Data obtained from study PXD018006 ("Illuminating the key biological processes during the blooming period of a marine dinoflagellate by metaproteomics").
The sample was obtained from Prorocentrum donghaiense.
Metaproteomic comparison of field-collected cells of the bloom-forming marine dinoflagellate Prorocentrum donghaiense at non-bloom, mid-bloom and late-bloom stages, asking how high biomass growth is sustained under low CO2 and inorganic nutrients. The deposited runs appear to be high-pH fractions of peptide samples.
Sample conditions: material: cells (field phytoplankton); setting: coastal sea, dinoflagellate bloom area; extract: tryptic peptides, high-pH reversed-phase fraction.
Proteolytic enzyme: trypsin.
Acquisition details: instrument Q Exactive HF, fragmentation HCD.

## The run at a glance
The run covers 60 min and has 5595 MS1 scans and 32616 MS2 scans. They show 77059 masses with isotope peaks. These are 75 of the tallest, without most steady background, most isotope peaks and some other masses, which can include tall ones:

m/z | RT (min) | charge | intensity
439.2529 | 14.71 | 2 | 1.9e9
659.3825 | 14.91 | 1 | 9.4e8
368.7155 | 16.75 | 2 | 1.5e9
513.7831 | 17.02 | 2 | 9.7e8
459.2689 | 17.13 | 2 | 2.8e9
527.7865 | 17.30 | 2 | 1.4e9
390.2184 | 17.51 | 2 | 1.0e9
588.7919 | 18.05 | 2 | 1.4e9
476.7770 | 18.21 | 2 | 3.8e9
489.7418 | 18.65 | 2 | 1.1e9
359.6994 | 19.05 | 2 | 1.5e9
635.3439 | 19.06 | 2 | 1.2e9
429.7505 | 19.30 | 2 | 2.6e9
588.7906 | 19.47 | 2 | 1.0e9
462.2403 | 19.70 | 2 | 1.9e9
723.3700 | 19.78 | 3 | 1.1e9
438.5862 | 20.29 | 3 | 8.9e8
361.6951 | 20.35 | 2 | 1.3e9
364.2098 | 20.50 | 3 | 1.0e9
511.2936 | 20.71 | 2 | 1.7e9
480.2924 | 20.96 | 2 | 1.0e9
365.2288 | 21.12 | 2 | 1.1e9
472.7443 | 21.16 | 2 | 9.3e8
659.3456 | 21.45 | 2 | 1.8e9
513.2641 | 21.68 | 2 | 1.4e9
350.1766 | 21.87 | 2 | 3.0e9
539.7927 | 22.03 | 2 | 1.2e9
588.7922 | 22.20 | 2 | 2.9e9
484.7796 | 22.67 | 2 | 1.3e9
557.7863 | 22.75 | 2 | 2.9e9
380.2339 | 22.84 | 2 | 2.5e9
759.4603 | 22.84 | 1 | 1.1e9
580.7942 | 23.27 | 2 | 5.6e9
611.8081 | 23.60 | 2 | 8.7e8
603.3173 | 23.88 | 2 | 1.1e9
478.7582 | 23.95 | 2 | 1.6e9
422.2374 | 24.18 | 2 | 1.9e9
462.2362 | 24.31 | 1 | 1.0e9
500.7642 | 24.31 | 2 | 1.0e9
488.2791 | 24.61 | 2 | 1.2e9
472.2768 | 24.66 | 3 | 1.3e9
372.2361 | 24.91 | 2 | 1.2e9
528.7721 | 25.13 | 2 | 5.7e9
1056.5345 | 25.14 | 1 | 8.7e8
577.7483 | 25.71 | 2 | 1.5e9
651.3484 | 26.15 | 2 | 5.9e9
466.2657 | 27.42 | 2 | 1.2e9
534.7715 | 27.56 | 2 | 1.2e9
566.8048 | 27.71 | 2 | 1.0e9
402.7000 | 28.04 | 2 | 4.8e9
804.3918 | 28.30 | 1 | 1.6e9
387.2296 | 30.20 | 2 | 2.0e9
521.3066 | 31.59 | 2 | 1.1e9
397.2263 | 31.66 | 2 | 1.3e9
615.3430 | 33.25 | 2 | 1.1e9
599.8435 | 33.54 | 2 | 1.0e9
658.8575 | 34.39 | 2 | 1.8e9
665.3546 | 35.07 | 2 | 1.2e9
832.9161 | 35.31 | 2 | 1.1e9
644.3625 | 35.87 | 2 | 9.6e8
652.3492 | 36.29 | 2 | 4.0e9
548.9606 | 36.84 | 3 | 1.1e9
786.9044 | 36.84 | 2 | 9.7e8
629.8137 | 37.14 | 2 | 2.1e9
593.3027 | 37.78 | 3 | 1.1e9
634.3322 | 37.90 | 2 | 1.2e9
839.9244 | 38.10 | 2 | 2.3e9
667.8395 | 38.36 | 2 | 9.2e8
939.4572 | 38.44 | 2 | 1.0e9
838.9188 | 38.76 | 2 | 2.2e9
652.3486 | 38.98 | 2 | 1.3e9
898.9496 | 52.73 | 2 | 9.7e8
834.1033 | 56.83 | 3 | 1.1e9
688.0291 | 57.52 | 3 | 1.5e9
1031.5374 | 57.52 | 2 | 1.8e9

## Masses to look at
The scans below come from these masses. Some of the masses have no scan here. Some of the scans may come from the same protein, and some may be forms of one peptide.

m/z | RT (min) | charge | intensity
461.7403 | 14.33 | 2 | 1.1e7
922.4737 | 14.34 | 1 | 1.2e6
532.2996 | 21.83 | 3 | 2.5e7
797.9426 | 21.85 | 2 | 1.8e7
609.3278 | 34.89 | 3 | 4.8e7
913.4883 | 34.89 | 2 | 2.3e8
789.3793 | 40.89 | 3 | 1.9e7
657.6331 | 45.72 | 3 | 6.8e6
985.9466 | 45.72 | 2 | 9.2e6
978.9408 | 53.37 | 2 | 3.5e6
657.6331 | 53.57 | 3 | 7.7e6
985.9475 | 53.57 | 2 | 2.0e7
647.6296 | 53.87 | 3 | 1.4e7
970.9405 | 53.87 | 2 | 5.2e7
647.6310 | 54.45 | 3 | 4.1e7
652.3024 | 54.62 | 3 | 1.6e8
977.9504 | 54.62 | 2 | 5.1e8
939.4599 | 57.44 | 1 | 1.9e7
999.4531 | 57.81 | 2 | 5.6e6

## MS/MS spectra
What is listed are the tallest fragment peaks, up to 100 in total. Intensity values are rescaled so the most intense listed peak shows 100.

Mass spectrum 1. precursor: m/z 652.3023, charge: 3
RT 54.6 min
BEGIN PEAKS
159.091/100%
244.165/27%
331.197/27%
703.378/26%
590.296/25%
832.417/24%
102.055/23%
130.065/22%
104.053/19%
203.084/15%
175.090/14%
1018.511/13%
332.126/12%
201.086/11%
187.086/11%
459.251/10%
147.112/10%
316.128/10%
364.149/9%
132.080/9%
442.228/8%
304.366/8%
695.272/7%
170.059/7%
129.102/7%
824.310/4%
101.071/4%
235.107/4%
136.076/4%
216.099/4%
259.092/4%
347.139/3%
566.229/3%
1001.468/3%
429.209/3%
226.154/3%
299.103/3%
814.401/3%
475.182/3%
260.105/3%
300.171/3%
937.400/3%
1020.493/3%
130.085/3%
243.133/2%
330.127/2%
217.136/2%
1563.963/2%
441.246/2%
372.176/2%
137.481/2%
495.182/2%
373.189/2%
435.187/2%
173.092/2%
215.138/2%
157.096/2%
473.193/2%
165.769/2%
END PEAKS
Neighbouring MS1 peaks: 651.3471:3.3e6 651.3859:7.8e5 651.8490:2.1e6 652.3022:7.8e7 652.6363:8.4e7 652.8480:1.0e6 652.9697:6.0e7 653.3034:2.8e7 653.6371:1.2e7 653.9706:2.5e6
Fragment ions:
| m/z | ion |
|---|---|
| 101.071 | Q immonium |
| 102.055 | E immonium |
| 104.053 | M immonium |
| 129.102 | y1-H2O |
| 130.085 | y1-NH3 |
| 136.076 | Y immonium |
| 147.112 | y1 |
| 157.096 | y3-H2O++ |
| 159.091 | W immonium |
| 173.092 | internal-AE-CO |
| 175.090 | a2 |
| 201.086 | internal-AE |
| 203.084 | b2 |
| 215.138 | internal-EL-CO |
| 216.099 | internal-QS |
| 226.154 | y2-H2O |
| 235.107 | internal-YA |
| 243.133 | internal-EL |
| 244.165 | y2 |
| 259.092 | internal-EE |
| 260.105 | internal-MQ |
| 300.171 | internal-LW |
| 316.128 | internal-WE |
| 330.127 | internal-AEE |
| 331.197 | y3 |
| 332.126 | b3 |
| 347.139 | internal-MQS |
| 364.149 | internal-AEY |
| 372.176 | internal-EEL |
| 373.189 | internal-LMQ |
| 429.209 | internal-ELW |
| 435.187 | internal-AEYA |
| 441.246 | y4-H2O |
| 442.228 | y4-NH3 |
| 459.251 | y4 |
| 566.229 | b5 |
| 590.296 | y5 |
| 695.272 | b6 |
| 703.378 | y6 |
| 814.401 | y7-H2O |
| 824.310 | b7 |
| 832.417 | y7 |
| 937.400 | b8 |
| 1001.468 | y8-NH3 |
| 1018.511 | y8 |
Likeliest peptide: MAEYAEELWELMQSPK
Est. probability: 99%

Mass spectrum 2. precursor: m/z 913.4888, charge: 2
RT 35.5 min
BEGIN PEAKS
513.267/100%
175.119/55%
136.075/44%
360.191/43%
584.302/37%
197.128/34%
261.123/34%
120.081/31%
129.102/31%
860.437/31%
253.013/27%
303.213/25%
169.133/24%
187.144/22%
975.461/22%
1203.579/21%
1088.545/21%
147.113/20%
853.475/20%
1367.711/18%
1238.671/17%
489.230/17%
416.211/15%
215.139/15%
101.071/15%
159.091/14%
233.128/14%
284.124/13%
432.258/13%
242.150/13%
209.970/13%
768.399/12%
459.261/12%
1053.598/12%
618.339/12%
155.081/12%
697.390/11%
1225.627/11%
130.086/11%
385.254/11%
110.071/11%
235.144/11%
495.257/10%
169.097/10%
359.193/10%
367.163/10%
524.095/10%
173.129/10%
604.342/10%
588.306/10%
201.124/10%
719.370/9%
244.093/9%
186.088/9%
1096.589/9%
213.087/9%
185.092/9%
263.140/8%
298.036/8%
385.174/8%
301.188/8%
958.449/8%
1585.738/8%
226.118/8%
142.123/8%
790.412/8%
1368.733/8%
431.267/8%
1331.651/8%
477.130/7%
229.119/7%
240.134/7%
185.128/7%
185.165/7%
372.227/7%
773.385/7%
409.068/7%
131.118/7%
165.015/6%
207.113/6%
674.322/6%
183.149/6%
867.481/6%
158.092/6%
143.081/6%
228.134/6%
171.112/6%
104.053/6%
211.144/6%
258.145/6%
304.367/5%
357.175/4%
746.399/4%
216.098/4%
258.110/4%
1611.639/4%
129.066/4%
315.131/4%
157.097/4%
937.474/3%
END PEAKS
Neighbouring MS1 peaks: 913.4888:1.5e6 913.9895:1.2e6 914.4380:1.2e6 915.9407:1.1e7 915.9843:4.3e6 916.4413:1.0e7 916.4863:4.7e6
Fragment ions:
| m/z | ion |
|---|---|
| 101.071 | Q immonium |
| 129.102 | y1-H2O |
| 130.086 | y1-NH3 |
| 136.075 | Y immonium |
| 147.113 | y1 |
| 169.133 | a2 |
| 197.128 | b2 |
| 226.118 | internal-APG |
| 240.134 | internal-SIG-H2O |
| 258.145 | internal-SIG |
| 315.131 | internal-EGQ |
| 359.193 | y3 |
| 360.191 | b3 |
| 367.163 | internal-PGPD |
| 416.211 | y4 |
| 431.267 | a4 |
| 459.261 | b4 |
| 489.230 | internal-PYVE |
| 495.257 | y5-H2O |
| 513.267 | y5 |
| 584.302 | y6 |
| 588.306 | b5 |
| 697.390 | y7 |
| 773.385 | b7 |
| 853.475 | y9 |
| 1053.598 | y11 |
| 1225.627 | b12-NH3 |
| 1238.671 | y13 |
| 1367.711 | y14 |
Likeliest peptide: VPYVEGQSIGVIAPGPDK
Est. probability: 99%

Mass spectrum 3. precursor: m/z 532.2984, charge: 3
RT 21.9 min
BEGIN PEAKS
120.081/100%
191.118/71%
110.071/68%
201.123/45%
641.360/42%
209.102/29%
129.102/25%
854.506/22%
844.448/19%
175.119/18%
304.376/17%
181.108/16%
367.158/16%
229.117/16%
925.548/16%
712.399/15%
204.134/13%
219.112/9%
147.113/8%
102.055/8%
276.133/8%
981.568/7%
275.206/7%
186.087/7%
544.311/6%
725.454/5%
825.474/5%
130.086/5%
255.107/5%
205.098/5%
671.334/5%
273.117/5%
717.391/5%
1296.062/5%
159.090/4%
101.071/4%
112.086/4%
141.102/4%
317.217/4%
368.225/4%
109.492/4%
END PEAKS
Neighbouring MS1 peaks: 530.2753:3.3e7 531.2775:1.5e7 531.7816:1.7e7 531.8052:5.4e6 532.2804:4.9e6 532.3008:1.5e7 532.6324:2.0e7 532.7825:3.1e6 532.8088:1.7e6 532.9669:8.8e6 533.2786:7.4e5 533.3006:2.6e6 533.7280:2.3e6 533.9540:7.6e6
Fragment ions:
| m/z | ion |
|---|---|
| 101.071 | Q immonium |
| 102.055 | E immonium |
| 129.102 | y1-H2O |
| 130.086 | y1-NH3 |
| 147.113 | y1 |
| 201.123 | a2 |
| 229.117 | b2 |
| 255.107 | internal-GQS-H2O |
| 273.117 | internal-GQS |
| 275.206 | y2 |
| 367.158 | internal-PGPD |
| 544.311 | y5 |
| 641.360 | y6 |
| 671.334 | b7 |
| 712.399 | y7 |
| 825.474 | y8 |
| 981.568 | y10 |
Likeliest peptide: VEGQSIGVIAPGPDKK
Est. probability: 99%

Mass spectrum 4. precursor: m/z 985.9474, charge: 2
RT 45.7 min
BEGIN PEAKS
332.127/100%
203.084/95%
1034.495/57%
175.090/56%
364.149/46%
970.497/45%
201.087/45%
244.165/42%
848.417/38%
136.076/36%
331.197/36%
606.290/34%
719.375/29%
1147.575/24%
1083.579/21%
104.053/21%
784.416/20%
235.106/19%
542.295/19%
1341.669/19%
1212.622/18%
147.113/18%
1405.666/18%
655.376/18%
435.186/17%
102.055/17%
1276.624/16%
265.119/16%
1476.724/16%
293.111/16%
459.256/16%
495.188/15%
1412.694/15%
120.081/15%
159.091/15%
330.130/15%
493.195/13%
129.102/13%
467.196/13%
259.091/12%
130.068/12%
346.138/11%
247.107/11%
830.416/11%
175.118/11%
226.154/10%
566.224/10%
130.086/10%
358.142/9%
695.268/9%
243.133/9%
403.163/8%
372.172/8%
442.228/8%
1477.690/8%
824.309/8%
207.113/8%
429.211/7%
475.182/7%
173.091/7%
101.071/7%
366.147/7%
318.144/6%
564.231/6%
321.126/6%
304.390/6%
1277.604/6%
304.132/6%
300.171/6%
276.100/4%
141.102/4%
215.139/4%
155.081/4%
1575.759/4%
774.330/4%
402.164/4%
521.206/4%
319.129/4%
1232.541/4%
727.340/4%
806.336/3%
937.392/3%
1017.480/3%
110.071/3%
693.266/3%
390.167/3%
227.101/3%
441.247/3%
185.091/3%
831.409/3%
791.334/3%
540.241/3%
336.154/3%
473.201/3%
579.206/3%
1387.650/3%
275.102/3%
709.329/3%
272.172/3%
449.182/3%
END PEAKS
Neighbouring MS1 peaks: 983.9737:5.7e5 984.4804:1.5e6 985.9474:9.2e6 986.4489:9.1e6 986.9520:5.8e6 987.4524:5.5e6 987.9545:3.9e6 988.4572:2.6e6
Relative to scan 1, the neutral mass is about 16.00 Da heavier. Recurring here: that scan's b5, b6, b7, b8, y1, y2, y3 and y4. Shifted by that mass: that scan's y5 to 606.290, y6 to 719.375, y7 to 848.417, y8 to 1034.495.
Fragment ions:
| m/z | ion |
|---|---|
| 101.071 | Q immonium |
| 102.055 | E immonium |
| 104.053 | M immonium |
| 129.102 | y1-H2O |
| 130.086 | y1-NH3 |
| 136.076 | Y immonium |
| 147.113 | y1 |
| 159.091 | W immonium |
| 173.091 | internal-AE-CO |
| 175.090 | a2 |
| 185.091 | internal-SP |
| 201.087 | internal-AE |
| 203.084 | b2 |
| 207.113 | internal-YA-CO |
| 215.139 | internal-EL-CO |
| 226.154 | y2-H2O |
| 235.106 | internal-YA |
| 243.133 | internal-EL |
| 244.165 | y2 |
| 259.091 | internal-EE |
| 265.119 | internal-EY-CO |
| 275.102 | internal-EY-H2O |
| 276.100 | internal-M(+15.99)Q |
| 293.111 | internal-EY |
| 300.171 | internal-LW |
| 304.132 | a3 |
| 330.130 | internal-AEE |
| 331.197 | y3 |
| 332.127 | b3 |
| 346.138 | internal-AEY-H2O |
| 364.149 | internal-AEY |
| 372.172 | internal-EEL |
| 390.167 | internal-ELM(+15.99) |
| 429.211 | internal-ELW |
| 435.186 | internal-AEYA |
| 441.247 | y4-H2O |
| 442.228 | y4-NH3 |
| 459.256 | y4 |
| 467.196 | a4 |
| 493.195 | internal-EYAE |
| 495.188 | b4 |
| 542.295 | y5-CH4SO |
| 566.224 | b5 |
| 606.290 | y5 |
| 655.376 | y6-CH4SO |
| 695.268 | b6 |
| 719.375 | y6 |
| 784.416 | y7-CH4SO |
| 824.309 | b7 |
| 830.416 | y7-H2O |
| 848.417 | y7 |
| 937.392 | b8 |
| 970.497 | y8-CH4SO |
| 1017.480 | y8-NH3 |
| 1034.495 | y8 |
| 1083.579 | y9-CH4SO |
| 1147.575 | y9 |
| 1212.622 | y10-CH4SO |
| 1276.624 | y10 |
| 1341.669 | y11-CH4SO |
| 1387.650 | y11-H2O |
| 1405.666 | y11 |
| 1412.694 | y12-CH4SO |
| 1575.759 | y13-CH4SO |
Likeliest peptide: MAEYAEELWELM(+15.99)QSPK
Est. probability: 99%

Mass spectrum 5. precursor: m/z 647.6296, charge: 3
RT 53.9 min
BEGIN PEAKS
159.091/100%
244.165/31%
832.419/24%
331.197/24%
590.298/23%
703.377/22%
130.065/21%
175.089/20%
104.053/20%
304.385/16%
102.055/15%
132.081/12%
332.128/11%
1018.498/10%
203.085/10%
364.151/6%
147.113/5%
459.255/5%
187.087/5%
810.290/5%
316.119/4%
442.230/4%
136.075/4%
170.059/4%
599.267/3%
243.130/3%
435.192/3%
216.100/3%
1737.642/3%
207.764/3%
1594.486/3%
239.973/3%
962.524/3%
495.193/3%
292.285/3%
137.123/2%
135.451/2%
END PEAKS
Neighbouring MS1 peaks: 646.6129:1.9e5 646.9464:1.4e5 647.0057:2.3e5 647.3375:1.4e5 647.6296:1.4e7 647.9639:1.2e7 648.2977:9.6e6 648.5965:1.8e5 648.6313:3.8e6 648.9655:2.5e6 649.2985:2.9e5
Fragment ions:
| m/z | ion |
|---|---|
| 102.055 | E immonium |
| 104.053 | M immonium |
| 136.075 | Y immonium |
| 147.113 | y1 |
| 159.091 | W immonium |
| 244.165 | y2 |
| 331.197 | y3 |
| 364.151 | internal-EYA |
| 442.230 | y4-NH3 |
| 459.255 | y4 |
| 590.298 | y5 |
| 703.377 | y6 |
| 810.290 | b7 |
| 832.419 | y7 |
| 1018.498 | y8 |
Likeliest peptide: MGEYAEELWELMQSPK
Est. probability: 99%

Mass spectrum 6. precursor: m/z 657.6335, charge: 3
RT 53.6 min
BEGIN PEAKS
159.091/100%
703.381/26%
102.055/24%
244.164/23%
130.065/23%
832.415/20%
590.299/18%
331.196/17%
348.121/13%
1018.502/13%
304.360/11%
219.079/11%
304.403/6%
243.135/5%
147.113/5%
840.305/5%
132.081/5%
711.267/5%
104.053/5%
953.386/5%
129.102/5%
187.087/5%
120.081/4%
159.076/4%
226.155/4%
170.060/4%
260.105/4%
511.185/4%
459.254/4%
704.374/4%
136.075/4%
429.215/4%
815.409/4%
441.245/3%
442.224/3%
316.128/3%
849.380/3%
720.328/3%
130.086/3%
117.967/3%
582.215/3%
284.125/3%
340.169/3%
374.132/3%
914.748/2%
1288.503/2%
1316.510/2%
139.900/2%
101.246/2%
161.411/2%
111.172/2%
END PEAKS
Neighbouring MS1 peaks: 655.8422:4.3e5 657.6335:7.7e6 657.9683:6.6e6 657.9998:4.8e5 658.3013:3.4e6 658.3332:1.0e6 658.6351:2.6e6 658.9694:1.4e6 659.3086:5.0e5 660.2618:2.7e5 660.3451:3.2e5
The same neutral mass as scan 4, at another charge, but 8 min later. A modification may sit on another residue here, which would move the fragments between the two sites. Shared peaks include scan 4's y1, y2, y3 and y4.
Fragment ions:
| m/z | ion |
|---|---|
| 102.055 | E immonium |
| 104.053 | M immonium |
| 129.102 | y1-H2O |
| 130.086 | y1-NH3 |
| 136.075 | Y immonium |
| 147.113 | y1 |
| 159.091 | W immonium |
| 219.079 | b2 |
| 226.155 | y2-H2O |
| 243.135 | internal-EL |
| 244.164 | y2 |
| 260.105 | internal-MQ |
| 284.125 | b3-CH4SO |
| 316.128 | internal-WE |
| 331.196 | y3 |
| 348.121 | b3 |
| 429.215 | internal-ELW |
| 441.245 | y4-H2O |
| 442.224 | y4-NH3 |
| 459.254 | y4 |
| 511.185 | b4 |
| 582.215 | b5 |
| 590.299 | y5 |
| 703.381 | y6 |
| 711.267 | b6 |
| 832.415 | y7 |
| 840.305 | b7 |
| 953.386 | b8 |
| 1018.502 | y8 |
Likeliest peptide: M(+15.99)AEYAEELWELMQSPK
Est. probability: 99%

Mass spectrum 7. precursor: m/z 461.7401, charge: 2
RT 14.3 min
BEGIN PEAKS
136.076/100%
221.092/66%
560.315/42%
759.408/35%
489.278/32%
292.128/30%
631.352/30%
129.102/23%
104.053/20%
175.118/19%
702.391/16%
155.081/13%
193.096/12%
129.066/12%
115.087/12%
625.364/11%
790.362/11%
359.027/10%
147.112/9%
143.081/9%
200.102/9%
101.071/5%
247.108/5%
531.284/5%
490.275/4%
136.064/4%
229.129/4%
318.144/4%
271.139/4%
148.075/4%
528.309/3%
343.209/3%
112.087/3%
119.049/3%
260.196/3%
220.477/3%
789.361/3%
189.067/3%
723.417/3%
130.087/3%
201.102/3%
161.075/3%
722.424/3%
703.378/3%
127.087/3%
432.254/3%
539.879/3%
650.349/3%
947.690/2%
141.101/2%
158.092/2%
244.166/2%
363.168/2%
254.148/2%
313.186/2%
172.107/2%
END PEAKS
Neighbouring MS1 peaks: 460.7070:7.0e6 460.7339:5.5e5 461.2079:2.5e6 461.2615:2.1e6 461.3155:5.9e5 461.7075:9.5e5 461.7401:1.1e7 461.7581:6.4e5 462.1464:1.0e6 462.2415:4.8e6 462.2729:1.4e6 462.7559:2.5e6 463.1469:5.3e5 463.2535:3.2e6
Fragment ions:
| m/z | ion |
|---|---|
| 101.071 | internal-GA-CO |
| 112.087 | R-NH3 immonium |
| 115.087 | internal-AA-CO |
| 129.066 | internal-GA |
| 136.076 | Y immonium |
| 143.081 | internal-AA |
| 158.092 | y1-NH3 |
| 175.118 | y1 |
| 193.096 | a2 |
| 200.102 | internal-GAA |
| 221.092 | b2 |
| 229.129 | y2-NH3 |
| 271.139 | internal-GAAA |
| 292.128 | b3 |
| 363.168 | b4 |
| 432.254 | y4 |
| 489.278 | y5 |
| 560.315 | y6 |
| 631.352 | y7 |
| 702.391 | y8 |
| 759.408 | y9 |
Likeliest peptide: YGAAAGSVAR
Est. probability: 99%

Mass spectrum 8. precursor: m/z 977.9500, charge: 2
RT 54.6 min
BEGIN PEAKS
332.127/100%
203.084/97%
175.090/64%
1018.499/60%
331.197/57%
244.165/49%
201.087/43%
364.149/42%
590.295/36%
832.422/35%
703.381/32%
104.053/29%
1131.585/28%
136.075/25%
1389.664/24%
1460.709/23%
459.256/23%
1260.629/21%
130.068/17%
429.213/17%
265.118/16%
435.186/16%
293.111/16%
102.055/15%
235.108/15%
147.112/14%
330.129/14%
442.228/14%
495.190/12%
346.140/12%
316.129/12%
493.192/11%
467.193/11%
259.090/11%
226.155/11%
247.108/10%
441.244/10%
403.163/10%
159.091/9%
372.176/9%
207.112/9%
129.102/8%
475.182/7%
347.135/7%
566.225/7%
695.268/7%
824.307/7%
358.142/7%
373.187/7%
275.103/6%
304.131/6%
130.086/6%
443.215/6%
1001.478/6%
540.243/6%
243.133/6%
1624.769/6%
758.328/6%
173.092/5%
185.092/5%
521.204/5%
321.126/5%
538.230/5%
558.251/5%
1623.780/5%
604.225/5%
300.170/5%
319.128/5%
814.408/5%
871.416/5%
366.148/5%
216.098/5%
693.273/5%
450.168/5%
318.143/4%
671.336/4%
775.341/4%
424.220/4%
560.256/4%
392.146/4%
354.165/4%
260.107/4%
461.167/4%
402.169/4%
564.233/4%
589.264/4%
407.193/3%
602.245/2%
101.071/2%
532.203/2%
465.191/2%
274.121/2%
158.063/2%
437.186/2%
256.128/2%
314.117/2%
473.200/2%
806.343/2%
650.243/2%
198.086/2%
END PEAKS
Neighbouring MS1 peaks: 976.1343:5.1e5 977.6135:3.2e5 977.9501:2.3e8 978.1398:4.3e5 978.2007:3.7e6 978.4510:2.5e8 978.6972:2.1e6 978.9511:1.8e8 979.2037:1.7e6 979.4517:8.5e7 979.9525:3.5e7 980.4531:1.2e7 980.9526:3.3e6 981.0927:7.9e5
Same neutral mass as scan 1, at another charge and at about the same time. The peaks in common include that scan's y1, y2, y3, y4, y5, y6, y7 and y8.
Fragment ions:
| m/z | ion |
|---|---|
| 101.071 | Q immonium |
| 102.055 | E immonium |
| 104.053 | M immonium |
| 129.102 | y1-H2O |
| 130.086 | y1-NH3 |
| 136.075 | Y immonium |
| 147.112 | y1 |
| 159.091 | W immonium |
| 173.092 | internal-AE-CO |
| 175.090 | a2 |
| 185.092 | internal-SP |
| 198.086 | internal-QS-H2O |
| 201.087 | internal-AE |
| 203.084 | b2 |
| 207.112 | internal-YA-CO |
| 216.098 | internal-QS |
| 226.155 | y2-H2O |
| 235.108 | internal-YA |
| 243.133 | internal-EL |
| 244.165 | y2 |
| 259.090 | internal-EE |
| 260.107 | internal-MQ |
| 265.118 | internal-EY-CO |
| 275.103 | internal-EY-H2O |
| 293.111 | internal-EY |
| 300.170 | internal-LW |
| 304.131 | a3 |
| 314.117 | b3-H2O |
| 316.129 | internal-WE |
| 330.129 | internal-AEE |
| 331.197 | y3 |
| 332.127 | b3 |
| 346.140 | internal-AEY-H2O |
| 347.135 | internal-MQS |
| 354.165 | internal-EEL-H2O |
| 364.149 | internal-AEY |
| 372.176 | internal-EEL |
| 373.187 | internal-LMQ |
| 429.213 | internal-ELW |
| 435.186 | internal-AEYA |
| 441.244 | y4-H2O |
| 442.228 | y4-NH3 |
| 443.215 | internal-AEEL |
| 459.256 | y4 |
| 467.193 | a4 |
| 493.192 | internal-EYAE |
| 495.190 | b4 |
| 538.230 | a5 |
| 558.251 | internal-EELW |
| 560.256 | internal-WELM |
| 566.225 | b5 |
| 590.295 | y5 |
| 695.268 | b6 |
| 703.381 | y6 |
| 814.408 | y7-H2O |
| 824.307 | b7 |
| 832.422 | y7 |
| 1001.478 | y8-NH3 |
| 1018.499 | y8 |
| 1131.585 | y9 |
| 1260.629 | y10 |
| 1389.664 | y11 |
| 1460.709 | y12 |
| 1623.780 | y13 |
| 1624.769 | y13 isotope |
Likeliest peptide: MAEYAEELWELMQSPK
Est. probability: 99%

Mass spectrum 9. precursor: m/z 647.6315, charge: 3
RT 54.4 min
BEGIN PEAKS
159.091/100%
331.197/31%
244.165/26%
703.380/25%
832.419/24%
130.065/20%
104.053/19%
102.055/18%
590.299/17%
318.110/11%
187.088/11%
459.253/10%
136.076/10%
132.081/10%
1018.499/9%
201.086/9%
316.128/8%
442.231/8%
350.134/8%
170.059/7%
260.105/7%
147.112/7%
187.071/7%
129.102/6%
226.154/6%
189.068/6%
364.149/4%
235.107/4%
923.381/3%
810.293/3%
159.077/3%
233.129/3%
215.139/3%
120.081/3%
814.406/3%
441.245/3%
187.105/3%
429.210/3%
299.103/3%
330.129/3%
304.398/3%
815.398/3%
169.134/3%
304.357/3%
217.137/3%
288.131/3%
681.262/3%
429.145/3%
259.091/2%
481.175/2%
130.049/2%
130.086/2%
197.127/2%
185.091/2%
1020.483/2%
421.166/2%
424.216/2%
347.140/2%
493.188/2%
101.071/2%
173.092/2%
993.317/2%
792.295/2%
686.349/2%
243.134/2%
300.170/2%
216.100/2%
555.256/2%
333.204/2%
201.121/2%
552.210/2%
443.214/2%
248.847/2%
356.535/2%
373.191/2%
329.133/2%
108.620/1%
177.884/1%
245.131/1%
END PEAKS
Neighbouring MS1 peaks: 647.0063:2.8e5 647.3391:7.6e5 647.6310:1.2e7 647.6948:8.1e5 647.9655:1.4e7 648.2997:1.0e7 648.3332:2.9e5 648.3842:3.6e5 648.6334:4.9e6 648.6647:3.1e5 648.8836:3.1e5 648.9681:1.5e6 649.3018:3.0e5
Same precursor as scan 5. Shared peaks include scan 5's y1, y2, y3, y4, y5, y6, y7 and y8.
Fragment ions:
| m/z | ion |
|---|---|
| 101.071 | Q immonium |
| 102.055 | E immonium |
| 104.053 | M immonium |
| 129.102 | y1-H2O |
| 130.086 | y1-NH3 |
| 136.076 | Y immonium |
| 147.112 | y1 |
| 159.077 | internal-GE-CO |
| 159.091 | W immonium |
| 173.092 | internal-AE-CO |
| 185.091 | internal-SP |
| 187.071 | internal-GE |
| 189.068 | b2 |
| 201.086 | internal-AE |
| 215.139 | internal-EL-CO |
| 217.137 | internal-LM-CO |
| 226.154 | y2-H2O |
| 235.107 | internal-YA |
| 243.134 | internal-EL |
| 244.165 | y2 |
| 245.131 | internal-LM |
| 259.091 | internal-EE |
| 260.105 | internal-MQ |
| 288.131 | internal-WE-CO |
| 300.170 | internal-LW |
| 316.128 | internal-WE |
| 318.110 | b3 |
| 330.129 | internal-AEE |
| 331.197 | y3 |
| 347.140 | internal-MQS |
| 350.134 | internal-GEY |
| 364.149 | internal-EYA |
| 373.191 | internal-LMQ |
| 429.210 | internal-ELW |
| 441.245 | y4-H2O |
| 442.231 | y4-NH3 |
| 443.214 | internal-AEEL |
| 459.253 | y4 |
| 481.175 | b4 |
| 493.188 | internal-EYAE |
| 552.210 | b5 |
| 590.299 | y5 |
| 686.349 | y6-NH3 |
| 703.380 | y6 |
| 810.293 | b7 |
| 814.406 | y7-H2O |
| 815.398 | y7-NH3 |
| 832.419 | y7 |
| 923.381 | b8 |
| 1018.499 | y8 |
Likeliest peptide: MGEYAEELWELMQSPK
Est. probability: 99%

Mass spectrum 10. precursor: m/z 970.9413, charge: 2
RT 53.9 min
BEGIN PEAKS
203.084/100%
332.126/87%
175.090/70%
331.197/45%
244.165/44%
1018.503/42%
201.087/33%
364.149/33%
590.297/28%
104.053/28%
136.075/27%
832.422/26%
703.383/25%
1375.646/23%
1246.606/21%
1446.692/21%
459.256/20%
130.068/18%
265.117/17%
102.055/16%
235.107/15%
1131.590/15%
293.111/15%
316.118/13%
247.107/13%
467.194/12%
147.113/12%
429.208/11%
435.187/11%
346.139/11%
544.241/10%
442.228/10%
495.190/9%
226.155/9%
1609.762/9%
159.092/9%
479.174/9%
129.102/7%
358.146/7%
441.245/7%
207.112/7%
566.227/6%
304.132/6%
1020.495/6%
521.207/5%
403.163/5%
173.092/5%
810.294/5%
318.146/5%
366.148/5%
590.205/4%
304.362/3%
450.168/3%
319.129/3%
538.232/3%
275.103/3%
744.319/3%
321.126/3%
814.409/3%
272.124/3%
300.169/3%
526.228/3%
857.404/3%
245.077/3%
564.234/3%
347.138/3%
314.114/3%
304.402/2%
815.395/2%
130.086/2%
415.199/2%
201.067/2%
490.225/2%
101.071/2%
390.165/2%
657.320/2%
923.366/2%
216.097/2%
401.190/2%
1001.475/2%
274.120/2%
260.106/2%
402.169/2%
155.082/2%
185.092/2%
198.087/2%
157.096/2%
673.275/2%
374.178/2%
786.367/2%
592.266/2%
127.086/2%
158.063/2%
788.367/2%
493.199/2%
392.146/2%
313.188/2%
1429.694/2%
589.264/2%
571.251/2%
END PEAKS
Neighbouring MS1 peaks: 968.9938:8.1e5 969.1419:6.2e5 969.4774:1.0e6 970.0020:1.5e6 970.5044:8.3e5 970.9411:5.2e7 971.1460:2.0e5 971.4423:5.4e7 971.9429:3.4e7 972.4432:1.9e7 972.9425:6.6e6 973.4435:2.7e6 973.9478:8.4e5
The same neutral mass as scan 5, in a different charge state and at about the same time. Shared peaks include scan 5's y1, y2, y3, y4, y5, y6, y7 and y8.
Fragment ions:
| m/z | ion |
|---|---|
| 101.071 | Q immonium |
| 102.055 | E immonium |
| 104.053 | M immonium |
| 129.102 | y1-H2O |
| 130.086 | y1-NH3 |
| 136.075 | Y immonium |
| 147.113 | y1 |
| 159.092 | W immonium |
| 226.155 | y2-H2O |
| 244.165 | y2 |
| 313.188 | y3-H2O |
| 331.197 | y3 |
| 346.139 | internal-EYA-H2O |
| 347.138 | internal-MQS |
| 364.149 | internal-EYA |
| 441.245 | y4-H2O |
| 442.228 | y4-NH3 |
| 459.256 | y4 |
| 590.297 | y5 |
| 703.383 | y6 |
| 810.294 | b7 |
| 814.409 | y7-H2O |
| 815.395 | y7-NH3 |
| 832.422 | y7 |
| 1001.475 | y8-NH3 |
| 1018.503 | y8 |
| 1131.590 | y9 |
Likeliest peptide: MGEYAEELWELMQSPK
Est. probability: 99%

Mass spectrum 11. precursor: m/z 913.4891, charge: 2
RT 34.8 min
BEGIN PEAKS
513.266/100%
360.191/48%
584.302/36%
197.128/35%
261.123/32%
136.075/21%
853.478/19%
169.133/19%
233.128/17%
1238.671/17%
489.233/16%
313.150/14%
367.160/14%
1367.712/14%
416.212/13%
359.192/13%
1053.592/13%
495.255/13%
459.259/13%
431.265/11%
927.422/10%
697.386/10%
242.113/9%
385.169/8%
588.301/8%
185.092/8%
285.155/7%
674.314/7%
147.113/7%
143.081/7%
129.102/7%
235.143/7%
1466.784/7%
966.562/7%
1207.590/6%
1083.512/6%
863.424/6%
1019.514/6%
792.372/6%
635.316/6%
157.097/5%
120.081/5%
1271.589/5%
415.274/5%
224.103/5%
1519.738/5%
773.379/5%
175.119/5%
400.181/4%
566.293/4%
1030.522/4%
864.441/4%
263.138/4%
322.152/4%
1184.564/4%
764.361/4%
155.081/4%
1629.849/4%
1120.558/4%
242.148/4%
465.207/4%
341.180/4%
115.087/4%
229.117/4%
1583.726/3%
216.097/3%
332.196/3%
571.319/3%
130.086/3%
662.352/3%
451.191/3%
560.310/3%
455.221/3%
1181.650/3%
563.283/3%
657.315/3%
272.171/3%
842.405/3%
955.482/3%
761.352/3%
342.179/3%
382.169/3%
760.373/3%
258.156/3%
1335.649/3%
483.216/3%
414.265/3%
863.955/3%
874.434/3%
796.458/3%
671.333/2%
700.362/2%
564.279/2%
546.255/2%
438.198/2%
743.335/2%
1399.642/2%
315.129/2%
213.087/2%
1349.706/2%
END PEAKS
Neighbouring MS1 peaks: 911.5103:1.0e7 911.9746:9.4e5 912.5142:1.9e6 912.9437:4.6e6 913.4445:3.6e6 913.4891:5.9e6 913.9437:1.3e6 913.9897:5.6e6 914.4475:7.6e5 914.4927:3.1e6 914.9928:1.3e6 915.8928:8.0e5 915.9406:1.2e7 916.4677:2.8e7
The same precursor as scan 2. The peaks in common include that scan's y4, y5, y6, y7, y9, y11, y13 and y14.
Fragment ions:
| m/z | ion |
|---|---|
| 129.102 | y1-H2O |
| 130.086 | y1-NH3 |
| 136.075 | Y immonium |
| 147.113 | y1 |
| 155.081 | internal-PG |
| 157.097 | internal-GV |
| 169.133 | a2 |
| 185.092 | internal-PD-CO |
| 197.128 | b2 |
| 213.087 | internal-PD |
| 216.097 | internal-QS |
| 229.117 | internal-VE |
| 233.128 | internal-PY-CO |
| 235.143 | internal-YV-CO |
| 261.123 | internal-PY |
| 263.138 | internal-YV |
| 315.129 | internal-EGQ |
| 332.196 | a3 |
| 341.180 | y3-H2O |
| 342.179 | b3-H2O |
| 359.192 | y3 |
| 360.191 | b3 |
| 367.160 | internal-PGPD |
| 416.212 | y4 |
| 431.265 | a4 |
| 459.259 | b4 |
| 489.233 | internal-PYVE |
| 495.255 | y5-H2O |
| 513.266 | y5 |
| 546.255 | internal-PYVEG |
| 560.310 | a5 |
| 566.293 | y6-H2O |
| 584.302 | y6 |
| 588.301 | b5 |
| 674.314 | internal-PYVEGQ |
| 697.386 | y7 |
| 773.379 | b7 |
| 796.458 | y8 |
| 842.405 | b8-H2O |
| 853.478 | y9 |
| 863.955 | y17++ |
| 955.482 | b9-H2O |
| 966.562 | y10 |
| 1030.522 | b10 |
| 1053.592 | y11 |
| 1181.650 | y12 |
| 1238.671 | y13 |
| 1349.706 | y14-H2O |
| 1367.712 | y14 |
| 1466.784 | y15 |
| 1629.849 | y16 |
Likeliest peptide: VPYVEGQSIGVIAPGPDK
Est. probability: 99%
Likely also present: AAVPSGASTGVYEALEM(+15.99)R (2+, m/z 912.94): b2 143.081, y1 175.119, b3 242.148, y2 322.152, y4 564.279, y5 635.316, y6 764.361, y7 927.422, y9 1083.512, y10 1184.564, y11 1271.589, y13 1399.642, y15 1583.726

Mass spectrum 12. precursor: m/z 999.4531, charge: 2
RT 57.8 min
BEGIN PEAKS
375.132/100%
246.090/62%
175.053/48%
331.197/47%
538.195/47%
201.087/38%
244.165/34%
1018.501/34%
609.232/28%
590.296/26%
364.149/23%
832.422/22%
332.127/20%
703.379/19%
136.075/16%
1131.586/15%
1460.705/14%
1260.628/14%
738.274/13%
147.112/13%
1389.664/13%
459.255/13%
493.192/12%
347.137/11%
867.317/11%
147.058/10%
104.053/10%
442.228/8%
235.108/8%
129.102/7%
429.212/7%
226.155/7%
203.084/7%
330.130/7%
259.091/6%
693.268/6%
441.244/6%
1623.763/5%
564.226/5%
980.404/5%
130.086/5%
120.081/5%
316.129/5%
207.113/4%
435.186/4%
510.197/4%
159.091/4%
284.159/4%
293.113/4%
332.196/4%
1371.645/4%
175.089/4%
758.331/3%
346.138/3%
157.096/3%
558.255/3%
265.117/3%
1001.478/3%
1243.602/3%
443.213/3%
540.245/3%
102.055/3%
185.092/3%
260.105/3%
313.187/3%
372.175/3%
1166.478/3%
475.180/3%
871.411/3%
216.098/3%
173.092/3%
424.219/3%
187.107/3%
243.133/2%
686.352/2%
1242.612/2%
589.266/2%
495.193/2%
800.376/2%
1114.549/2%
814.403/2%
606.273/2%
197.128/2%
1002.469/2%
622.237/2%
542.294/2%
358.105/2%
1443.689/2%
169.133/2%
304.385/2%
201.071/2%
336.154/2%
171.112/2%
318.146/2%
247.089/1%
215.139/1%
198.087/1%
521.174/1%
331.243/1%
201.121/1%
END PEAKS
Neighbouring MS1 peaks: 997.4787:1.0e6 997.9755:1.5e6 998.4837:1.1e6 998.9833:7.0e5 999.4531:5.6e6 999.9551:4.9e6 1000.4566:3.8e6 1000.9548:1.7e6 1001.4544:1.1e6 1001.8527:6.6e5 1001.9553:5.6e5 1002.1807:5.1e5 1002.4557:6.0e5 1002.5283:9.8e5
Relative to scan 8, this peptide measures about 43.01 Da heavier. The peaks in common include scan 8's y6, y7, y8, y9, y10, y11, y12 and y13. Moved by the same mass: that scan's b2 to 246.090, b3 to 375.132, b4 to 538.195, b5 to 609.232, b6 to 738.274.
Fragment ions:
| m/z | ion |
|---|---|
| 102.055 | E immonium |
| 104.053 | M immonium |
| 129.102 | y1-H2O |
| 130.086 | y1-NH3 |
| 136.075 | Y immonium |
| 147.058 | a1 |
| 147.112 | y1 |
| 157.096 | internal-SP-CO |
| 159.091 | W immonium |
| 173.092 | internal-AE-CO |
| 175.053 | b1 |
| 185.092 | internal-SP |
| 198.087 | internal-QS-H2O |
| 201.087 | internal-AE |
| 207.113 | internal-YA-CO |
| 215.139 | internal-EL-CO |
| 216.098 | internal-QS |
| 226.155 | y2-H2O |
| 235.108 | internal-YA |
| 243.133 | internal-EL |
| 244.165 | y2 |
| 246.090 | b2 |
| 259.091 | internal-EE |
| 260.105 | internal-MQ |
| 265.117 | internal-EY-CO |
| 293.113 | internal-EY |
| 313.187 | y3-H2O |
| 316.129 | internal-WE |
| 330.130 | internal-AEE |
| 331.197 | y3 |
| 346.138 | internal-AEY-H2O |
| 347.137 | a3 |
| 364.149 | internal-AEY |
| 372.175 | internal-EEL |
| 375.132 | b3 |
| 429.212 | internal-ELW |
| 435.186 | internal-AEYA |
| 441.244 | y4-H2O |
| 442.228 | y4-NH3 |
| 443.213 | internal-AEEL |
| 459.255 | y4 |
| 493.192 | internal-EYAE |
| 510.197 | a4 |
| 538.195 | b4 |
| 542.294 | internal-LWEL |
| 558.255 | internal-EELW |
| 590.296 | y5 |
| 609.232 | b5 |
| 686.352 | y6-NH3 |
| 703.379 | y6 |
| 738.274 | b6 |
| 814.403 | y7-H2O |
| 832.422 | y7 |
| 867.317 | b7 |
| 980.404 | b8 |
| 1001.478 | y8-NH3 |
| 1018.501 | y8 |
| 1114.549 | y9-NH3 |
| 1131.586 | y9 |
| 1166.478 | b9 |
| 1242.612 | y10-H2O |
| 1243.602 | y10-NH3 |
| 1260.628 | y10 |
| 1389.664 | y11 |
| 1443.689 | y12-NH3 |
| 1460.705 | y12 |
| 1623.763 | y13 |
Likeliest peptide: (+43.01)-MAEYAEELWELMQSPK
Est. probability: 90%

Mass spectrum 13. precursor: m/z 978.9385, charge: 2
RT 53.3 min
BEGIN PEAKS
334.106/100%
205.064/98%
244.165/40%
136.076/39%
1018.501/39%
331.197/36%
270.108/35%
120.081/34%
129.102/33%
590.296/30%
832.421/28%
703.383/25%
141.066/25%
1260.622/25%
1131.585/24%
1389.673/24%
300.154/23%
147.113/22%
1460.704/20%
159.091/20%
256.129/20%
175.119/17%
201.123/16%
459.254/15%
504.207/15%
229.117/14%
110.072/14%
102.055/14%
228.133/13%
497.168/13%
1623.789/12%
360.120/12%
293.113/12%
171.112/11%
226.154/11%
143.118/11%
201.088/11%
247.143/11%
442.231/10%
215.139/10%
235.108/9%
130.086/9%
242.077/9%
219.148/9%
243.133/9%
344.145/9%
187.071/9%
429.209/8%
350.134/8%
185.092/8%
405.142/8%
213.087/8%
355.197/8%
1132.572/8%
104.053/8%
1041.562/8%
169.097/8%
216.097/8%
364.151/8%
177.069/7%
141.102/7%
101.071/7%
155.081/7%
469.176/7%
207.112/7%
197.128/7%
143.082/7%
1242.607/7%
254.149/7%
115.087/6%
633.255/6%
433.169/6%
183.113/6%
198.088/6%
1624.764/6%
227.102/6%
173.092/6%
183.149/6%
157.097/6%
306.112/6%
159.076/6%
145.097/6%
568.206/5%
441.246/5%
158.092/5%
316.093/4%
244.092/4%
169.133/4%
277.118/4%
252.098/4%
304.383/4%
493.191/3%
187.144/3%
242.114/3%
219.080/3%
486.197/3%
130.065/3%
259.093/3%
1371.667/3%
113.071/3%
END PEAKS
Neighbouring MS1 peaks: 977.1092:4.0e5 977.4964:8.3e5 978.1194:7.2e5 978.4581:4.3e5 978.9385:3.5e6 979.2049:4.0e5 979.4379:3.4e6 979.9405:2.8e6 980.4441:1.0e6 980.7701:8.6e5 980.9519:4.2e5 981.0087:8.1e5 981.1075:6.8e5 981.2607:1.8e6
Compared with scan 9, the neutral mass is about 15.99 Da heavier. Recurring here: scan 9's y1, y2, y3, y4, y5, y6, y7 and y8. Shifted by that mass: that scan's b2 to 205.064, b3 to 334.106, b4 to 497.168, b5 to 568.206.
Fragment ions:
| m/z | ion |
|---|---|
| 101.071 | Q immonium |
| 102.055 | E immonium |
| 104.053 | M immonium |
| 129.102 | y1-H2O |
| 130.086 | y1-NH3 |
| 136.076 | Y immonium |
| 141.066 | b2-CH4SO |
| 147.113 | y1 |
| 157.097 | internal-SP-CO |
| 159.076 | internal-GE-CO |
| 159.091 | W immonium |
| 173.092 | internal-AE-CO |
| 177.069 | a2 |
| 185.092 | internal-SP |
| 187.071 | internal-GE |
| 198.088 | internal-QS-H2O |
| 201.088 | internal-AE |
| 205.064 | b2 |
| 207.112 | internal-YA-CO |
| 215.139 | internal-EL-CO |
| 216.097 | internal-QS |
| 226.154 | y2-H2O |
| 235.108 | internal-YA |
| 243.133 | internal-EL |
| 244.165 | y2 |
| 259.093 | internal-EE |
| 270.108 | b3-CH4SO |
| 293.113 | internal-EY |
| 306.112 | a3 |
| 316.093 | b3-H2O |
| 331.197 | y3 |
| 334.106 | b3 |
| 350.134 | internal-GEY |
| 364.151 | internal-EYA |
| 433.169 | b4-CH4SO |
| 441.246 | y4-H2O |
| 442.231 | y4-NH3 |
| 459.254 | y4 |
| 469.176 | a4 |
| 493.191 | internal-EYAE |
| 497.168 | b4 |
| 504.207 | b5-CH4SO |
| 568.206 | b5 |
| 590.296 | y5 |
| 703.383 | y6 |
| 832.421 | y7 |
| 1018.501 | y8 |
| 1131.585 | y9 |
| 1242.607 | y10-H2O |
| 1260.622 | y10 |
| 1371.667 | y11-H2O |
| 1389.673 | y11 |
| 1460.704 | y12 |
Likeliest peptide: M(+15.99)GEYAEELWELMQSPK
Est. probability: 99%

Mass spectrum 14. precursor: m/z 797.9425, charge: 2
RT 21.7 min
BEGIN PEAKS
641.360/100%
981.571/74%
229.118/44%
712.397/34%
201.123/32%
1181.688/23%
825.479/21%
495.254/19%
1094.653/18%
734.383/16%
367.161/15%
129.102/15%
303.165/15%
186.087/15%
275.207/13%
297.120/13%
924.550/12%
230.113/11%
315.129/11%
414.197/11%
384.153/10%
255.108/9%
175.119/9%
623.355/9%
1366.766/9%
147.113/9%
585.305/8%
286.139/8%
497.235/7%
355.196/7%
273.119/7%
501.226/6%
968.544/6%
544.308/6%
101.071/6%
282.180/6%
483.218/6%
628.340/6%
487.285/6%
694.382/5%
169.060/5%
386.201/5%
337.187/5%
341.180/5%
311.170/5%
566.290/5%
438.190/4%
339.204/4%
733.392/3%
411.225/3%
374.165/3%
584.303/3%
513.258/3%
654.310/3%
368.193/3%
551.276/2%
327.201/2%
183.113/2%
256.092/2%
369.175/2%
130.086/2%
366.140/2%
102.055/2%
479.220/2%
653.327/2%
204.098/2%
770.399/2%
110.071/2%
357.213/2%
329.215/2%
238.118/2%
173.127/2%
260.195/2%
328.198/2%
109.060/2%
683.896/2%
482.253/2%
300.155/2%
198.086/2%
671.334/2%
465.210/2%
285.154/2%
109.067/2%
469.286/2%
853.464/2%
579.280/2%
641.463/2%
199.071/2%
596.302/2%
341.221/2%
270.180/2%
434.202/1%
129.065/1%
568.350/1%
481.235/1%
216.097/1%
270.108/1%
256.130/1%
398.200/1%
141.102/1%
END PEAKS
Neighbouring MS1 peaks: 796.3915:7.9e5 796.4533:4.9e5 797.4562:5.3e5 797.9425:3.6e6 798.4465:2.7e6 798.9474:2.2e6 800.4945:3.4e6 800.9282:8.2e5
The same neutral mass as scan 3, at another charge and at about the same time. Recurring here: that scan's b7, y1, y2, y5, y6, y7, y8 and y10.
Fragment ions:
| m/z | ion |
|---|---|
| 101.071 | Q immonium |
| 102.055 | E immonium |
| 129.102 | y1-H2O |
| 130.086 | y1-NH3 |
| 147.113 | y1 |
| 186.087 | internal-GQ |
| 198.086 | internal-QS-H2O |
| 201.123 | a2 |
| 216.097 | internal-QS |
| 229.118 | b2 |
| 255.108 | internal-GQS-H2O |
| 270.108 | internal-GPD |
| 270.180 | internal-IGV |
| 273.119 | internal-GQS |
| 275.207 | y2 |
| 282.180 | internal-IAP |
| 286.139 | b3 |
| 297.120 | internal-EGQ-H2O |
| 315.129 | internal-EGQ |
| 339.204 | internal-IAPG |
| 341.180 | internal-PDK |
| 341.221 | internal-GVIA |
| 357.213 | internal-SIGV |
| 367.161 | internal-PGPD |
| 386.201 | a4 |
| 398.200 | internal-GPDK |
| 414.197 | b4 |
| 483.218 | b5-H2O |
| 487.285 | y4 |
| 495.254 | internal-PGPDK |
| 501.226 | b5 |
| 544.308 | y5 |
| 596.302 | b6-H2O |
| 623.355 | y6-H2O |
| 641.360 | y6 |
| 653.327 | b7-H2O |
| 654.310 | b7-NH3 |
| 671.334 | b7 |
| 694.382 | y7-H2O |
| 712.397 | y7 |
| 770.399 | b8 |
| 825.479 | y8 |
| 924.550 | y9 |
| 981.571 | y10 |
| 1094.653 | y11 |
| 1181.688 | y12 |
| 1366.766 | y14 |
Likeliest peptide: VEGQSIGVIAPGPDKK
Est. probability: 99%

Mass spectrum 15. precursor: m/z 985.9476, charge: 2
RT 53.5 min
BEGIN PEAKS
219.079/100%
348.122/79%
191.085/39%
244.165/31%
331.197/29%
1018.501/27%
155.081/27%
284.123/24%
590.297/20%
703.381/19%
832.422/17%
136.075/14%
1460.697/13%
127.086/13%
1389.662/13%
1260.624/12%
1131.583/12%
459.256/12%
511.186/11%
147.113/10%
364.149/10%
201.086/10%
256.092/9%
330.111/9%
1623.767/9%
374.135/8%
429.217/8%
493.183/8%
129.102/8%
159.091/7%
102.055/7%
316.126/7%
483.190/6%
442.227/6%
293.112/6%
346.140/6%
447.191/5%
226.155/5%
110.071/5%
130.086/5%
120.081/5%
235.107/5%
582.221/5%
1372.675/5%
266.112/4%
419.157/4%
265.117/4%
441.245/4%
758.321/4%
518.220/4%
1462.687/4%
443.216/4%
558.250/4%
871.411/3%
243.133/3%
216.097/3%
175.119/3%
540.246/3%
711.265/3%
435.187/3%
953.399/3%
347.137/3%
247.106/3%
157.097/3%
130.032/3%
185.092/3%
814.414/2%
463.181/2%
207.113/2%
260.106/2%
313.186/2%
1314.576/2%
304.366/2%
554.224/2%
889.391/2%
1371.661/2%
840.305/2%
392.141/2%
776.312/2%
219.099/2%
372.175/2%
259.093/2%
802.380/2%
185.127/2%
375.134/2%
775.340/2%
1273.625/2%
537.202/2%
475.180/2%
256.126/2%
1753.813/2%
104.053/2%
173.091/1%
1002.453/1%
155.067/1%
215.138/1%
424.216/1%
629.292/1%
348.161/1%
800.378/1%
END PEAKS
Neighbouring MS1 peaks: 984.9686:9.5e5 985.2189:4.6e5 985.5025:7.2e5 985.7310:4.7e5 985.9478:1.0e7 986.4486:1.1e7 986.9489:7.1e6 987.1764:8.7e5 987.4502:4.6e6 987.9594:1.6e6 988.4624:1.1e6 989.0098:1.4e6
The same precursor as scan 4, but 8 min later. A modification may sit on another residue here, which would move the fragments between the two sites. Shared peaks include that scan's y1, y2, y3 and y4.
Fragment ions:
| m/z | ion |
|---|---|
| 102.055 | E immonium |
| 104.053 | M immonium |
| 129.102 | y1-H2O |
| 130.086 | y1-NH3 |
| 136.075 | Y immonium |
| 147.113 | y1 |
| 155.081 | b2-CH4SO |
| 157.097 | internal-SP-CO |
| 159.091 | W immonium |
| 173.091 | internal-AE-CO |
| 185.092 | internal-SP |
| 191.085 | a2 |
| 201.086 | internal-AE |
| 207.113 | internal-YA-CO |
| 215.138 | internal-EL-CO |
| 216.097 | internal-QS |
| 219.079 | b2 |
| 226.155 | y2-H2O |
| 235.107 | internal-YA |
| 243.133 | internal-EL |
| 244.165 | y2 |
| 259.093 | internal-EE |
| 260.106 | internal-MQ |
| 265.117 | internal-EY-CO |
| 284.123 | b3-CH4SO |
| 293.112 | internal-EY |
| 313.186 | y3-H2O |
| 316.126 | internal-WE |
| 330.111 | b3-H2O |
| 331.197 | y3 |
| 346.140 | internal-AEY-H2O |
| 347.137 | internal-MQS |
| 348.122 | b3 |
| 364.149 | internal-AEY |
| 372.175 | internal-EEL |
| 435.187 | internal-AEYA |
| 441.245 | y4-H2O |
| 442.227 | y4-NH3 |
| 443.216 | internal-AEEL |
| 459.256 | y4 |
| 483.190 | a4 |
| 511.186 | b4 |
| 518.220 | b5-CH4SO |
| 554.224 | a5 |
| 582.221 | b5 |
| 590.297 | y5 |
| 703.381 | y6 |
| 711.265 | b6 |
| 776.312 | b7-CH4SO |
| 814.414 | y7-H2O |
| 832.422 | y7 |
| 840.305 | b7 |
| 889.391 | b8-CH4SO |
| 953.399 | b8 |
| 1018.501 | y8 |
| 1131.583 | y9 |
| 1260.624 | y10 |
| 1371.661 | y11-H2O |
| 1389.662 | y11 |
| 1460.697 | y12 |
| 1623.767 | y13 |
Likeliest peptide: M(+15.99)AEYAEELWELMQSPK
Est. probability: 99%

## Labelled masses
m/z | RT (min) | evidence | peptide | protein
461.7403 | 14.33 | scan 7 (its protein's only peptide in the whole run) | YGAAAGSVAR | Senescence domain-containing protein (A0ABN9XM28) (rests on one peptide)
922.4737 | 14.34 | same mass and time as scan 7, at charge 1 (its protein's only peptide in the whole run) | YGAAAGSVAR | Senescence domain-containing protein (A0ABN9XM28) (rests on one peptide)
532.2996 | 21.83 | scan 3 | VEGQSIGVIAPGPDKK | ferredoxin--NADP(+) reductase (A0ABN9RNN4)
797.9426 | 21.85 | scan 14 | VEGQSIGVIAPGPDKK | ferredoxin--NADP(+) reductase (A0ABN9RNN4)
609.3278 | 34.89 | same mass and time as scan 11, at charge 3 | VPYVEGQSIGVIAPGPDK | ferredoxin--NADP(+) reductase (A0ABN9RNN4)
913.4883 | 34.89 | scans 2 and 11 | VPYVEGQSIGVIAPGPDK | ferredoxin--NADP(+) reductase (A0ABN9RNN4)
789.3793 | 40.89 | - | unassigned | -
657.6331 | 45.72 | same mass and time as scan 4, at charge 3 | MAEYAEELWELM(+15.99)QSPK | ferredoxin--NADP(+) reductase (A0ABN9RNN4)
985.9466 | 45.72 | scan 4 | MAEYAEELWELM(+15.99)QSPK | ferredoxin--NADP(+) reductase (A0ABN9RNN4)
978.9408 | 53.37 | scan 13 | M(+15.99)GEYAEELWELMQSPK | a variant or close relative of ferredoxin--NADP(+) reductase (A0ABN9RNN4)
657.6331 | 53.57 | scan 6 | M(+15.99)AEYAEELWELMQSPK | ferredoxin--NADP(+) reductase (A0ABN9RNN4)
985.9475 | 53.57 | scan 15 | M(+15.99)AEYAEELWELMQSPK | ferredoxin--NADP(+) reductase (A0ABN9RNN4)
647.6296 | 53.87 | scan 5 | MGEYAEELWELMQSPK | a variant or close relative of ferredoxin--NADP(+) reductase (A0ABN9RNN4)
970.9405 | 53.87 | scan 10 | MGEYAEELWELMQSPK | a variant or close relative of ferredoxin--NADP(+) reductase (A0ABN9RNN4)
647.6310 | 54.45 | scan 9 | MGEYAEELWELMQSPK | a variant or close relative of ferredoxin--NADP(+) reductase (A0ABN9RNN4)
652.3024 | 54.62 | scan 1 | MAEYAEELWELMQSPK | ferredoxin--NADP(+) reductase (A0ABN9RNN4)
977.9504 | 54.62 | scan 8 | MAEYAEELWELMQSPK | ferredoxin--NADP(+) reductase (A0ABN9RNN4)
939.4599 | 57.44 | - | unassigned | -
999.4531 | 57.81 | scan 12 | (+43.01)-MAEYAEELWELMQSPK | ferredoxin--NADP(+) reductase (A0ABN9RNN4)

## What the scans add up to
- Scans 1, 2, 3, 4, 5, 6, 8, 9, 10, 11, 12, 13, 14 and 15: 4 peptides of ferredoxin--NADP(+) reductase (PCOR1329_LOCUS22335, A0ABN9RNN4, Prorocentrum cordatum) or of its close relatives.